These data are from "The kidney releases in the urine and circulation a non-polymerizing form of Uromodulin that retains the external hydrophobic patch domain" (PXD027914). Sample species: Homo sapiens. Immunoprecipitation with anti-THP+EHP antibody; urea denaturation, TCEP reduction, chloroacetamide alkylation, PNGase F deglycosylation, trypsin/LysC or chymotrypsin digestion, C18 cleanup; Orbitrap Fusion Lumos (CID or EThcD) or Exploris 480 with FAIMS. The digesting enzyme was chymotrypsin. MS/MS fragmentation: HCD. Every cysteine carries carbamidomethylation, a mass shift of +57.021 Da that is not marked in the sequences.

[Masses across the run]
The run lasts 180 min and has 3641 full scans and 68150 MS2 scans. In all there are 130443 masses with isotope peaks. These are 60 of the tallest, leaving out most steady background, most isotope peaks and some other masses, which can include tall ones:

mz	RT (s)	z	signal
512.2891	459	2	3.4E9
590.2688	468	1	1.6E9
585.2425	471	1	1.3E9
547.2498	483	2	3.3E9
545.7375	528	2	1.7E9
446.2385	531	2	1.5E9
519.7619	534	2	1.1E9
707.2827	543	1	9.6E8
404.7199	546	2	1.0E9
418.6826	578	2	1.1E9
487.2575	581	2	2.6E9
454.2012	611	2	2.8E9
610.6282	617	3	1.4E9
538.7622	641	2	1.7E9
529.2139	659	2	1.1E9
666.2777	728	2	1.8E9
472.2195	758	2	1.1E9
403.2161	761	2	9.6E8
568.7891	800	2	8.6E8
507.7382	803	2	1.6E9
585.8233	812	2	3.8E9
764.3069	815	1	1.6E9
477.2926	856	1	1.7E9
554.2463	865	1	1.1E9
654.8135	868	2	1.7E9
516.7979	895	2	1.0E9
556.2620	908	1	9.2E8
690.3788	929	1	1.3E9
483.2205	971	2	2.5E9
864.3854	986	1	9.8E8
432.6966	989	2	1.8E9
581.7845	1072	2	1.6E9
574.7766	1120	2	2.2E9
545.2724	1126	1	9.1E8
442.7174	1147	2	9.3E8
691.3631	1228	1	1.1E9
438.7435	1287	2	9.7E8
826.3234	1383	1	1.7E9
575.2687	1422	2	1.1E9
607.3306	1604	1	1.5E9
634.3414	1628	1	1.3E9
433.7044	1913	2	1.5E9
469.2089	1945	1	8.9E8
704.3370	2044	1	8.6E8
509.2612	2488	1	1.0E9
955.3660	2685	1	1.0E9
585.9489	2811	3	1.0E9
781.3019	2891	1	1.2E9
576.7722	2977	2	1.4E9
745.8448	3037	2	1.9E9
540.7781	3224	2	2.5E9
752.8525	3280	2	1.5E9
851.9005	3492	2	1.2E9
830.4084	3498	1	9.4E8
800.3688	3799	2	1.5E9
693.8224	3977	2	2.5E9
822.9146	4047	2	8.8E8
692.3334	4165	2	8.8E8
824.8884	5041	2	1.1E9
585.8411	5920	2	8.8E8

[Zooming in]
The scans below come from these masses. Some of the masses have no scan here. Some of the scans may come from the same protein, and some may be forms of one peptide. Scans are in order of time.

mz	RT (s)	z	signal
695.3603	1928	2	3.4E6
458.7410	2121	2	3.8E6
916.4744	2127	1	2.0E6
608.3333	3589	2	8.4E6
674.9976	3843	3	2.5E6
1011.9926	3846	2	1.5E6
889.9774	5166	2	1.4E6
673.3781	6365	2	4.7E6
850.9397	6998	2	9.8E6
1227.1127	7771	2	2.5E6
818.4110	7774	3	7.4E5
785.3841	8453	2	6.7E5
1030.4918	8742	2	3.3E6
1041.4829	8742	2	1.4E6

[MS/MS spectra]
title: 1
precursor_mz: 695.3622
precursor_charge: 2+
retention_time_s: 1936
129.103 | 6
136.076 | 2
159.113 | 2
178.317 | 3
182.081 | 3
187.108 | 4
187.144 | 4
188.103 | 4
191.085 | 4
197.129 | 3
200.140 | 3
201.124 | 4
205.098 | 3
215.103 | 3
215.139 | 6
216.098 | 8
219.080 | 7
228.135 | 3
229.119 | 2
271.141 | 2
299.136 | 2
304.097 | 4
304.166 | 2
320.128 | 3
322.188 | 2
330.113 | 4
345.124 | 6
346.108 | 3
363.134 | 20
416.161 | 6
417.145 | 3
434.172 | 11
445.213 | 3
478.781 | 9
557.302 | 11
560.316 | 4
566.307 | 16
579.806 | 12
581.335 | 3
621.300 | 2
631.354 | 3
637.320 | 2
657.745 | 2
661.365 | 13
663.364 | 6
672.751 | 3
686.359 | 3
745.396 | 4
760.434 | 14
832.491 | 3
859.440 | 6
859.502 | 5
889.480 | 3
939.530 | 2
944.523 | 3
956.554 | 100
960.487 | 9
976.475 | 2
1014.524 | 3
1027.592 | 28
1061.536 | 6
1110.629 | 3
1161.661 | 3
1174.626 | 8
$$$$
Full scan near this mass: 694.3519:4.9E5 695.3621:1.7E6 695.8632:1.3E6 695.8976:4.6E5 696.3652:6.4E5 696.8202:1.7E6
Peak identities: 188.103: a2+, 191.085: int. M[+15.9949]A-CO, 197.129: int. PV, 201.124: int. VT, 216.098: b2+, 219.080: int. M[+15.9949]A, 299.136: b3-CH4SO+, 320.128: int. TM[+15.9949]A, 345.124: b3-H2O+, 346.108: b3-NH3+, 363.134: b3+, 416.161: b4-H2O+, 417.145: b4-NH3+, 434.172: b4+, 478.781: y9++, 560.316: y5+, 621.300: b12-NH3++, 661.365: y6+, 663.364: precursor-CH4SO++, 686.359: precursor-H2O++, 760.434: y7+, 859.502: y8+, 939.530: y9-NH3+, 956.554: y9+, 1027.592: y10+, 1110.629: y11-CH4SO+, 1174.626: y11+
Putative peptide: NTM[+15.9949]APVVTRNTGL
Confidence in the match: 0.99

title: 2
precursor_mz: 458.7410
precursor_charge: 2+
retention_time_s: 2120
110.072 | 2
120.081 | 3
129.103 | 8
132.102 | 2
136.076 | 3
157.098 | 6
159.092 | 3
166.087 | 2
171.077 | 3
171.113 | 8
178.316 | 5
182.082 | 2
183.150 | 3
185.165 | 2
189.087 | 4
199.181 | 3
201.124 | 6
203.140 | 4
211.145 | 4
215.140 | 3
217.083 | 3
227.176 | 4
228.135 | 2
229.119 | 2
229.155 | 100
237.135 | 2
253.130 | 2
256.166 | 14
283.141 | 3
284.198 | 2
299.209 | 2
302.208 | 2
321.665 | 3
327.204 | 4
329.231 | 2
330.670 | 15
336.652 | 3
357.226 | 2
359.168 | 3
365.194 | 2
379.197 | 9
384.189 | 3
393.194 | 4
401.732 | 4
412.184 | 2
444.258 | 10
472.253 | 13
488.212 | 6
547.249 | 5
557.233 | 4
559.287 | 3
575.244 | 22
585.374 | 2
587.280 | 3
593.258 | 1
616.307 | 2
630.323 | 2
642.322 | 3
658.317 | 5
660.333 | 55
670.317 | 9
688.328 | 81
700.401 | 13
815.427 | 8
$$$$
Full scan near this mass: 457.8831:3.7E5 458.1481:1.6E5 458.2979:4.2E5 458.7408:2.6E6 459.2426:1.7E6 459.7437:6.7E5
Peak identities: 132.102: y1+, 189.087: a2+, 201.124: int. SL, 211.145: y2-H2O+, 217.083: b2+, 229.155: y2+, 357.226: int. RSL, 359.168: int. DRS, 384.189: b7-H2O++, 393.194: b7++, 472.253: int. DRSL, 488.212: b4+, 547.249: a5+, 557.233: b5-H2O+, 575.244: b5+, 585.374: y5+, 660.333: a6+, 670.317: b6-H2O+, 688.328: b6+, 700.401: y6+, 815.427: y7+
Putative peptide: TDDRSLPL
Confidence in the match: 0.99

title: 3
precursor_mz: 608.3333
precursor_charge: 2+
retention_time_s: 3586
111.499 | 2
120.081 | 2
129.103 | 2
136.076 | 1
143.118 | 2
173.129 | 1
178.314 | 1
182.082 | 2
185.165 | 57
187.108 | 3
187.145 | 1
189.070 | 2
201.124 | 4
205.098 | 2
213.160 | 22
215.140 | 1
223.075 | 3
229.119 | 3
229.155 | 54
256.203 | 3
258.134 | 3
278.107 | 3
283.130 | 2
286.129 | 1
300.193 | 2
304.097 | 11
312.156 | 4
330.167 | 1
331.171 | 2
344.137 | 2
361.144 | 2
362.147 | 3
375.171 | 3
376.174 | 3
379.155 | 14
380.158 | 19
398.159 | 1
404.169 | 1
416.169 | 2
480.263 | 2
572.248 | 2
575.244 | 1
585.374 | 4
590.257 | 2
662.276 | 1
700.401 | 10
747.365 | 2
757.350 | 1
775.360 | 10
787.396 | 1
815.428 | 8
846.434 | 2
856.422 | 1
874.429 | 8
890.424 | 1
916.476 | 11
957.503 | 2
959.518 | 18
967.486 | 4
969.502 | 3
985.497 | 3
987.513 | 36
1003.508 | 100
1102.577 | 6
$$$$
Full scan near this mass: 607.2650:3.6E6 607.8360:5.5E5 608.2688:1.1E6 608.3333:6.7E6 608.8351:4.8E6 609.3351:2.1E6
Relative to scan 2, this peptide measures about 299.18 Da heavier. The peaks in common include scan 2's y2+, y5+, y6+ and y7+. Moved by the same mass: that scan's b4+ to 787.396 (b7+ here), b5+ to 874.429 (b8+ here), b6+ to 987.513 (b9+ here).
Peak identities: 173.129: int. SL-CO, 185.165: a2+, 187.108: int. VS, 201.124: int. SL, 213.160: b2+, 229.155: y2+, 300.193: b3+, 585.374: y5+, 700.401: y6+, 787.396: b7+, 815.428: y7+, 846.434: a8+, 856.422: b8-H2O+, 874.429: b8+, 916.476: y8+, 959.518: a9+, 969.502: b9-H2O+, 985.497: y9-H2O+, 987.513: b9+, 1003.508: y9+, 1102.577: y10+
Putative peptide: LVSTDDRSLPL
Confidence in the match: 0.99

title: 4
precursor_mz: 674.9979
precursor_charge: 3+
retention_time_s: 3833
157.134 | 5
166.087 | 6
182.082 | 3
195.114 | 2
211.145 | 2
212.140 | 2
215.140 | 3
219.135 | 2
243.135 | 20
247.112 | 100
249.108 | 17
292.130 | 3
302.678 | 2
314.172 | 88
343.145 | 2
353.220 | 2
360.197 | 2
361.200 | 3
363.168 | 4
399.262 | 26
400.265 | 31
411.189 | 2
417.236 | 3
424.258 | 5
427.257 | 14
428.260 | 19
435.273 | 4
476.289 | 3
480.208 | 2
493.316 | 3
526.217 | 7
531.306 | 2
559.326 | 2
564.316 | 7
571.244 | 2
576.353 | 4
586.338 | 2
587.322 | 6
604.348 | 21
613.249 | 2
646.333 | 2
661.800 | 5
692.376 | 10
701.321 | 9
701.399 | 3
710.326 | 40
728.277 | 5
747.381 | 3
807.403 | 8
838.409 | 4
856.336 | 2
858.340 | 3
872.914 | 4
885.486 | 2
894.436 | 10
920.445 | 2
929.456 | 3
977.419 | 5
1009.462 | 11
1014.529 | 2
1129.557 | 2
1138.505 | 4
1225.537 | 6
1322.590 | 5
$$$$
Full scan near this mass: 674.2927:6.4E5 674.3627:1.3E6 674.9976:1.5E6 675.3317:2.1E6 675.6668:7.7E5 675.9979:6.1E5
Peak identities: 166.087: y1+, 302.678: b5++, 363.168: int. AYQ, 411.189: int. PPSE, 435.273: y3+, 476.289: b4+, 526.217: int. PPSED, 564.316: y4+, 576.353: a5+, 586.338: b5-H2O+, 587.322: b5-NH3+, 604.348: b5+, 613.249: int. PPSEDS, 661.800: y11++, 692.376: y5+, 701.321: y12-H2O++, 701.399: b6+, 710.326: y12++, 807.403: y6+, 872.914: b15++, 885.486: b8+, 894.436: y7+, 920.445: b16-H2O++, 929.456: b16++, 1009.462: y8+, 1014.529: b9+, 1129.557: b10+, 1138.505: y9+, 1225.537: y10+, 1322.590: y11+
Putative peptide: KIAYQPPSEDSDQERLF
Confidence in the match: 0.99

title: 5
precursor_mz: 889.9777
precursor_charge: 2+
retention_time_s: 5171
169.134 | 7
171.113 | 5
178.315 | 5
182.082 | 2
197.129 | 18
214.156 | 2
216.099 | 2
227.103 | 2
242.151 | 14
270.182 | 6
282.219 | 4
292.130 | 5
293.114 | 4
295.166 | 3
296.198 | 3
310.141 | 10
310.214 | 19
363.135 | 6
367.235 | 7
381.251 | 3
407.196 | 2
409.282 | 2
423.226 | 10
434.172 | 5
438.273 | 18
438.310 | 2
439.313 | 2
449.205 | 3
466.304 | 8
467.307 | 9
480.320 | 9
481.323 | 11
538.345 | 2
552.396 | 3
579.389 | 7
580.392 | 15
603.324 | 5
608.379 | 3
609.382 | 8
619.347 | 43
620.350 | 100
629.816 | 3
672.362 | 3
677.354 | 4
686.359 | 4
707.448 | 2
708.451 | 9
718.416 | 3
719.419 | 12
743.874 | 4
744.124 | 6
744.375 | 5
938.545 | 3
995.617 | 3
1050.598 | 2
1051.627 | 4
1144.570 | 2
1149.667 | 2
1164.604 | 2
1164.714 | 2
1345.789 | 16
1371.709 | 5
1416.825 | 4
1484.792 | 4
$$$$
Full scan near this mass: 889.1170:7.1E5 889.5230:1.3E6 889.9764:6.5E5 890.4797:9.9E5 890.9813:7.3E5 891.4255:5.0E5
Relative to scan 1, this peptide measures about 389.23 Da heavier. Recurring here: that scan's b2+, b3+ and b4+. Shifted by that mass: that scan's y6+ to 1050.598 (y9+ here), y7+ to 1149.667 (y10+ here), y9+ to 1345.789 (y12+ here), y10+ to 1416.825 (y13+ here).
Peak identities: 182.082: y1+, 216.099: b2+, 295.166: y2+, 363.135: b3+, 434.172: b4+, 629.816: b12++, 677.354: b13-H2O++, 686.359: b13++, 1050.598: y9+, 1149.667: y10+, 1345.789: y12+, 1371.709: b13+, 1416.825: y13+, 1484.792: b14+
Putative peptide: NTM[+15.9949]APVVTRNTGLILY
Confidence in the match: 0.90

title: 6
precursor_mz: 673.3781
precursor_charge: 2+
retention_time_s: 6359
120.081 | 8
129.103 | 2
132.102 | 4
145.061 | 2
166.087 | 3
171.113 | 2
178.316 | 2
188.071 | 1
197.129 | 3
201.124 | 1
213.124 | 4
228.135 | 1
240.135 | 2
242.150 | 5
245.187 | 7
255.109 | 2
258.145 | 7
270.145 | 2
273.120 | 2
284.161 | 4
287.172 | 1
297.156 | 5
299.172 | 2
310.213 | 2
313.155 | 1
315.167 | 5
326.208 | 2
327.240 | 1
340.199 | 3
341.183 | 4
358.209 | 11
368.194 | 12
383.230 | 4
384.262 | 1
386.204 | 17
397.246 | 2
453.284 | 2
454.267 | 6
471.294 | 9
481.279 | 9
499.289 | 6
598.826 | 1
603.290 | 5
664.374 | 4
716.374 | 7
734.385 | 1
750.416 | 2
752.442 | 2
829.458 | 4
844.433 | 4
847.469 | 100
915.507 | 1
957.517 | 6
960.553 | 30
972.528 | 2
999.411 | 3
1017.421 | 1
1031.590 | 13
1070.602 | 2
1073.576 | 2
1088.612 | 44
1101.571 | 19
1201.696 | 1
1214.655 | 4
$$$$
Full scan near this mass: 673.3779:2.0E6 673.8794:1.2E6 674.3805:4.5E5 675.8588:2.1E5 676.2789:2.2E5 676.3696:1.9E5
Peak identities: 132.102: y1+, 145.061: b2+, 171.113: int. GL, 228.135: int. GLG, 240.135: b3-H2O+, 242.150: int. LGA, 245.187: y2+, 258.145: b3+, 287.172: a4+, 297.156: b4-H2O+, 299.172: int. GLGA, 315.167: b4+, 358.209: a5+, 368.194: b5-H2O+, 386.204: b5+, 471.294: a6+, 481.279: b6-H2O+, 499.289: b6+, 598.826: b12-H2O++, 603.290: int. PRYGE, 664.374: precursor-H2O++, 716.374: int. PRYGEL, 750.416: y6+, 752.442: b8+, 829.458: y7-H2O+, 847.469: y7+, 915.507: b9+, 960.553: y8+, 972.528: b10+, 1031.590: y9+, 1070.602: y10-H2O+, 1073.576: a11+, 1088.612: y10+, 1101.571: b11+, 1201.696: y11+, 1214.655: b12+
Putative peptide: SGLGALPRYGELL
Confidence in the match: 0.99

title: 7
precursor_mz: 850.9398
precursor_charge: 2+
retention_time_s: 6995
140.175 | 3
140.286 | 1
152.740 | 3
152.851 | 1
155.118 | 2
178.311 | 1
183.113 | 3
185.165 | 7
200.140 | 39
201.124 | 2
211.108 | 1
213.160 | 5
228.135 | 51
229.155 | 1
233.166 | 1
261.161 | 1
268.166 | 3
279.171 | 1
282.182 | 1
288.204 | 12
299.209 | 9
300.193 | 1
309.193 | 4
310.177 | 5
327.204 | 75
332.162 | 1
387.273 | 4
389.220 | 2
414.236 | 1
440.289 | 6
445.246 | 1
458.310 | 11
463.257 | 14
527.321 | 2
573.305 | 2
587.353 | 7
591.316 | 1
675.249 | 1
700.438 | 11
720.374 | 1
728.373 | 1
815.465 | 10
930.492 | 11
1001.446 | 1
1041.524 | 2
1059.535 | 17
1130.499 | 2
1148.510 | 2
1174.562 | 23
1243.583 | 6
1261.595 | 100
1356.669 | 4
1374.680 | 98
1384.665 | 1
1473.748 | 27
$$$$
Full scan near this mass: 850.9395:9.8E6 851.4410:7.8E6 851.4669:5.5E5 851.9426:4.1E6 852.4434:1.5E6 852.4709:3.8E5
Peak identities: 183.113: int. IS-H2O, 185.165: int. LV-CO, 200.140: a2+, 201.124: int. IS, 211.108: b2-NH3+, 213.160: int. LV, 228.135: b2+, 282.182: int. VIS-H2O, 288.204: y2+, 299.209: a3+, 300.193: int. VIS, 309.193: b3-H2O+, 310.177: b3-NH3+, 327.204: b3+, 387.273: y3+, 440.289: b4+, 458.310: y4+, 527.321: b5+, 587.353: y5+, 700.438: y6+, 728.373: y13-H2O++, 815.465: y7+, 930.492: y8+, 1001.446: b9+, 1041.524: y9-H2O+, 1059.535: y9+, 1174.562: y10+, 1243.583: b11+, 1261.595: y11+, 1356.669: y12-H2O+, 1374.680: y12+, 1473.748: y13+
Putative peptide: NLVISDEDDLEAVRL
Confidence in the match: 0.99

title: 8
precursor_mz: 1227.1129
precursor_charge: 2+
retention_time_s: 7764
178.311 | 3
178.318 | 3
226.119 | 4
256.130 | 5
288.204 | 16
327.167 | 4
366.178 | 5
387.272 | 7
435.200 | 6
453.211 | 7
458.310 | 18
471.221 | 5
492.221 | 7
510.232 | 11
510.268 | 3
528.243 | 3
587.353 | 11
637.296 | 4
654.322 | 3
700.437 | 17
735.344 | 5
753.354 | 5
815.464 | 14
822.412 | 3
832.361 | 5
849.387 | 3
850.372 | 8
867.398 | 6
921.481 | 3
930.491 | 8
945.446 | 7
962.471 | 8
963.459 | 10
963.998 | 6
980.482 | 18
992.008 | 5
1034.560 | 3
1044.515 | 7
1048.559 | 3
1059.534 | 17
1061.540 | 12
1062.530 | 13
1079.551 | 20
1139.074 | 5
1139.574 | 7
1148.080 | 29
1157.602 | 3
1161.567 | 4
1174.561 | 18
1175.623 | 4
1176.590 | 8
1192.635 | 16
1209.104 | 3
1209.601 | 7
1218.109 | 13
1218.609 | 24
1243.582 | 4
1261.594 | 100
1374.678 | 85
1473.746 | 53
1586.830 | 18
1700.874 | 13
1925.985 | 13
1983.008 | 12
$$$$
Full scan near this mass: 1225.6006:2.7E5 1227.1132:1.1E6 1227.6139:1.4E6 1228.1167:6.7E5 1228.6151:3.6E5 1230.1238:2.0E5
Relative to scan 7, this peptide measures about 752.35 Da heavier. The peaks in common include that scan's y6+, y7+, y8+, y9+, y10+, y11+, y12+ and y13+. Moved by the same mass: that scan's b2+ to 980.482 (b11+ here), b3+ to 1079.551 (b12+ here), b4+ to 1192.635 (b13+ here).
Peak identities: 226.119: int. PQ, 256.130: b3+, 288.204: y2+, 327.167: b4+, 366.178: b5-H2O+, 387.272: y3+, 453.211: b6-H2O+, 458.310: y4+, 471.221: b6+, 510.232: b7-H2O+, 528.243: b7+, 587.353: y5+, 700.437: y6+, 735.344: b9-H2O+, 753.354: b9+, 815.464: y7+, 849.387: b10-H2O+, 850.372: b10-NH3+, 867.398: b10+, 930.491: y8+, 962.471: b11-H2O+, 963.459: b11-NH3+, 980.482: b11+, 992.008: y18++, 1059.534: y9+, 1061.540: b12-H2O+, 1062.530: b12-NH3+, 1079.551: b12+, 1139.074: y22-H2O++, 1139.574: y22-NH3++, 1148.080: y22++, 1161.567: b23++, 1174.561: y10+, 1176.590: y23++, 1192.635: b13+, 1218.109: precursor-H2O++, 1218.609: precursor-NH3++, 1243.582: y11-H2O+, 1261.594: y11+, 1374.678: y12+, 1473.746: y13+, 1586.830: y14+, 1700.874: y15+, 1925.985: y17+, 1983.008: y18+
Putative peptide: TGPAGSGPQNLVISDEDDLEAVRL
Confidence in the match: 0.99

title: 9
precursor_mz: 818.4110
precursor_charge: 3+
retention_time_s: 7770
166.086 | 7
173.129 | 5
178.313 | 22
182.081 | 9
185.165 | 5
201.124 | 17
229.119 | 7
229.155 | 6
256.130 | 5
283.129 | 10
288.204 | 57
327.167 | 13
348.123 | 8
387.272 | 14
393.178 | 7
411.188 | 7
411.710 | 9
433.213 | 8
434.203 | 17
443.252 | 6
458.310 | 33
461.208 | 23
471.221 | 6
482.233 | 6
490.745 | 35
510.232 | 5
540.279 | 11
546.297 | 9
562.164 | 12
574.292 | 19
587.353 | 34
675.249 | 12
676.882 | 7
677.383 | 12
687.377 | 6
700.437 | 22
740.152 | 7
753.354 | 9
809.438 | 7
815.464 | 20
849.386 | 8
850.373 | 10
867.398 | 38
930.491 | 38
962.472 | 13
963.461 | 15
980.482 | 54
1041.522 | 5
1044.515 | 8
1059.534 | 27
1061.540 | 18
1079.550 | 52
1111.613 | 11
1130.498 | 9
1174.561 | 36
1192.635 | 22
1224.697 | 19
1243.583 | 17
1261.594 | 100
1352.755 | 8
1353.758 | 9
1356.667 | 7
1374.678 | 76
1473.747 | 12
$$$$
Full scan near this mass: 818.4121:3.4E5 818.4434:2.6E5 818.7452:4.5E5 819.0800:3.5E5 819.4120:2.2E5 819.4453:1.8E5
Same neutral mass as scan 8, at another charge and at about the same time. Recurring here: that scan's y6+, y7+, y8+, y9+, y10+, y11+, y12+ and y13+.
Peak identities: 173.129: int. IS-CO, 201.124: int. IS, 229.119: int. DL, 256.130: b3+, 288.204: y2+, 327.167: b4+, 387.272: y3+, 458.310: y4+, 471.221: b6+, 510.232: b7-H2O+, 587.353: y5+, 700.437: y6+, 753.354: b9+, 815.464: y7+, 849.386: b10-H2O+, 850.373: b10-NH3+, 867.398: b10+, 930.491: y8+, 962.472: b11-H2O+, 963.461: b11-NH3+, 980.482: b11+, 1041.522: y9-H2O+, 1059.534: y9+, 1061.540: b12-H2O+, 1079.550: b12+, 1174.561: y10+, 1192.635: b13+, 1243.583: y11-H2O+, 1261.594: y11+, 1356.667: y12-H2O+, 1374.678: y12+, 1473.747: y13+
Putative peptide: TGPAGSGPQNLVISDEDDLEAVRL
Confidence in the match: 0.99

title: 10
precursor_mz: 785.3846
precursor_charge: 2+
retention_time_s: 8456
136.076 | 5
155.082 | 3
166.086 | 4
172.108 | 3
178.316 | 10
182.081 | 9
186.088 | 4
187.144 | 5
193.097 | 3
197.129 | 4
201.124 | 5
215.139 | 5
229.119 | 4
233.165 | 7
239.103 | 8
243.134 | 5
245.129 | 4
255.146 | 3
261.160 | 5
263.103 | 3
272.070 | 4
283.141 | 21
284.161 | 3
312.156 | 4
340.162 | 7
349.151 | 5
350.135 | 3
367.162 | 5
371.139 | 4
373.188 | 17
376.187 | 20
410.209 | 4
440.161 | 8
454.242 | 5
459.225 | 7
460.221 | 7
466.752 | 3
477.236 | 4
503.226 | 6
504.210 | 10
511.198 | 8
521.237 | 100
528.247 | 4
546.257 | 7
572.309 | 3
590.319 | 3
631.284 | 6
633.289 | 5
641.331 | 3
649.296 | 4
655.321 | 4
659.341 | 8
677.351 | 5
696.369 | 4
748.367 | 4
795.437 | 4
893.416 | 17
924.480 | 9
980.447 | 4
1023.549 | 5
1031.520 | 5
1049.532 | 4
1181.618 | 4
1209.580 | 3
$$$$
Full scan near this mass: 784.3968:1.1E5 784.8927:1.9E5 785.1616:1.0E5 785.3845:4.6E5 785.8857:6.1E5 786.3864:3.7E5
Peak identities: 136.076: imm. Y, 155.082: int. PG, 182.081: y1+, 186.088: int. GQ, 187.144: int. LT-CO, 197.129: int. LT-H2O, 201.124: int. N[+0.9840]L-CO, 215.139: int. LT, 229.119: int. N[+0.9840]L, 233.165: a2+, 239.103: y2+, 245.129: int. PF, 261.160: b2+, 263.103: int. FN[+0.9840], 283.141: int. QPG, 340.162: int. PGQG, 349.151: y3-H2O+, 350.135: y3-NH3+, 367.162: y3+, 373.188: int. PFQ, 376.187: b3+, 460.221: int. SPFQ, 477.236: int. FN[+0.9840]LT, 504.210: y5-NH3+, 521.237: y5+, 572.309: b5-H2O+, 590.319: b5+, 649.296: y6+, 655.321: int. PFQPGQ, 659.341: b6-H2O+, 677.351: b6+, 893.416: y8+, 980.447: y9+, 1031.520: b9-H2O+, 1049.532: b9+
Putative peptide: IFN[+0.9840]LTSPFQPGQGY
Confidence in the match: 0.95

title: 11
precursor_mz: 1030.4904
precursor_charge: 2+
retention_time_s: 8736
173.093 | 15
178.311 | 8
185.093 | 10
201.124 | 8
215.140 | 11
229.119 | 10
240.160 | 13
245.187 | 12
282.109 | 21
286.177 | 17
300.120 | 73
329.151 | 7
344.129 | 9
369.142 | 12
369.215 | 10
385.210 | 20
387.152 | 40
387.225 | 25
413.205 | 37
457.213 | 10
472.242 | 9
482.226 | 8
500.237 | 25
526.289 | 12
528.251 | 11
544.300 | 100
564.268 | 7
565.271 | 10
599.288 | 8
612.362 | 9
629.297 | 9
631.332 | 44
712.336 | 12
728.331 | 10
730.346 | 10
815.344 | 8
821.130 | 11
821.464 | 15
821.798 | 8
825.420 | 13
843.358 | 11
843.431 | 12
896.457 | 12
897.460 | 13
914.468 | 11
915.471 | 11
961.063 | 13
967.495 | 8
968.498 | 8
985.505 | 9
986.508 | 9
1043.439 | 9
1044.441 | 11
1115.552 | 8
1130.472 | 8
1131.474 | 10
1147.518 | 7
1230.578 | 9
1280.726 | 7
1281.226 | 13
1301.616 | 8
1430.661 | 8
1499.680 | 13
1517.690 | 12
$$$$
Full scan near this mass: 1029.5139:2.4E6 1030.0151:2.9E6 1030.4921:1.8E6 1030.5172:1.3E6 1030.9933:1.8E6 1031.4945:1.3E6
Peak identities: 173.093: b2+, 245.187: y2+, 282.109: int. PSD-H2O, 286.177: b3+, 300.120: int. PSD, 344.129: int. PDM, 369.215: b4-H2O+, 385.210: int. LAAE, 387.152: int. AAED, 387.225: b4+, 413.205: int. PSDL, 457.213: int. PDML, 526.289: y5-H2O+, 528.251: int. PDMLA, 544.300: y5+, 599.288: int. PDMLAA, 631.332: y6+, 712.336: b7-H2O+, 730.346: b7+, 825.420: b8-H2O+, 843.431: b8+, 896.457: b9-H2O+, 897.460: b9-H2O+ isotope, 914.468: b9+, 915.471: b9+ isotope, 967.495: b10-H2O+, 968.498: b10-H2O+ isotope, 985.505: b10+, 986.508: b10+ isotope
Putative peptide: TALTPDMLAAEDAESPSDLL
Confidence in the match: 0.99

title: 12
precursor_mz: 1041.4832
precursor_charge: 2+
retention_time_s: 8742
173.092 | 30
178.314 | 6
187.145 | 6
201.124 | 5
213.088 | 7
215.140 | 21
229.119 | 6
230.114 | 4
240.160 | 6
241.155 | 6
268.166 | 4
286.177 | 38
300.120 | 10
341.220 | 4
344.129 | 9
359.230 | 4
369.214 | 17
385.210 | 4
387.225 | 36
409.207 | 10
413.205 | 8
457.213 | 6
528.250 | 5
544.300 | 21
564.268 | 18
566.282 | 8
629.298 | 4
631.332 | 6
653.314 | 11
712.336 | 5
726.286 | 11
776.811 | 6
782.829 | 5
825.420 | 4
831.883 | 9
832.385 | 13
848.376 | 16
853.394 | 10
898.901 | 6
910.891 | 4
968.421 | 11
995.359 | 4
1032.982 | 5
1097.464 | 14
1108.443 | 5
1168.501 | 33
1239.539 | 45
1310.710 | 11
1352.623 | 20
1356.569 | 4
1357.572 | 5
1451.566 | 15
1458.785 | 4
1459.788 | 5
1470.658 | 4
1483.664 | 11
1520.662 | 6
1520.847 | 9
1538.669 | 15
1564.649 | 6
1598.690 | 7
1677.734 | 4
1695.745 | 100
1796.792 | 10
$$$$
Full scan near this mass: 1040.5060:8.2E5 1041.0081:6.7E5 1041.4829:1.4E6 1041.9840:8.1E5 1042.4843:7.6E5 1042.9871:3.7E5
Against scan 11, the neutral mass is about 21.99 Da heavier. Shared peaks include scan 11's b2+, b3+, b4+, y5+ and y6+.
Peak identities: 173.092: b2+, 187.145: int. LT-CO, 201.124: int. DL-CO, 213.088: int. PD, 215.140: int. LT, 229.119: int. DL, 268.166: b3-H2O+, 286.177: b3+, 300.120: int. PSD, 344.129: int. PDM, 359.230: a4+, 369.214: b4-H2O+, 385.210: int. LAAE, 387.225: b4+, 413.205: int. PSDL, 457.213: int. PDML, 528.250: int. PDMLA, 544.300: y5+, 631.332: y6+, 712.336: b7-H2O+, 825.420: b8-H2O+, 853.394: y8+, 968.421: y9+, 1097.464: y10+, 1168.501: y11+, 1239.539: y12+, 1352.623: y13+, 1483.664: y14+, 1520.662: b15-H2O+, 1538.669: b15+, 1598.690: y15+, 1677.734: y16-H2O+, 1695.745: y16+, 1796.792: y17+
Putative peptide: TALTPDMLAAEDAESPSDLL, carrying a sodium ion in place of a proton (+21.982 Da) at an undetermined site
Confidence in the match: 0.90

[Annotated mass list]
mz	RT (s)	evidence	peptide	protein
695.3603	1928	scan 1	NTM[+15.9949]APVVTRNTGL	FREM2
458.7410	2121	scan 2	TDDRSLPL	FREM2
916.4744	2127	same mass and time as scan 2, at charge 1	TDDRSLPL	FREM2
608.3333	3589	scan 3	LVSTDDRSLPL	FREM2
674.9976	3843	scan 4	KIAYQPPSEDSDQERLF	FREM2
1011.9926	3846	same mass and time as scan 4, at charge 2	KIAYQPPSEDSDQERLF	FREM2
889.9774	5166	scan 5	NTM[+15.9949]APVVTRNTGLILY	FREM2
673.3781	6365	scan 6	SGLGALPRYGELL	FREM2
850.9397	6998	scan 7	NLVISDEDDLEAVRL	FREM2
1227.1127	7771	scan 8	TGPAGSGPQNLVISDEDDLEAVRL	FREM2
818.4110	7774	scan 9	TGPAGSGPQNLVISDEDDLEAVRL	FREM2
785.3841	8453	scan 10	IFN[+0.9840]LTSPFQPGQGY	FREM2
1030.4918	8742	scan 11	TALTPDMLAAEDAESPSDLL	FREM2
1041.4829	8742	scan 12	TALTPDMLAAEDAESPSDLL and a sodium ion in place of a proton (+21.982 Da), position not fixed by the fragments	FREM2

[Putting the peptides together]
- Scans 1, 2, 3, 4, 5, 6, 7, 8, 9, 10, 11 and 12: 10 peptides of FRAS1-related extracellular matrix protein 2 (FREM2, Q5SZK8). These scans cover residues 222-234, 336-380, 392-408, 435-450 and 458-481 of its 3169 residues.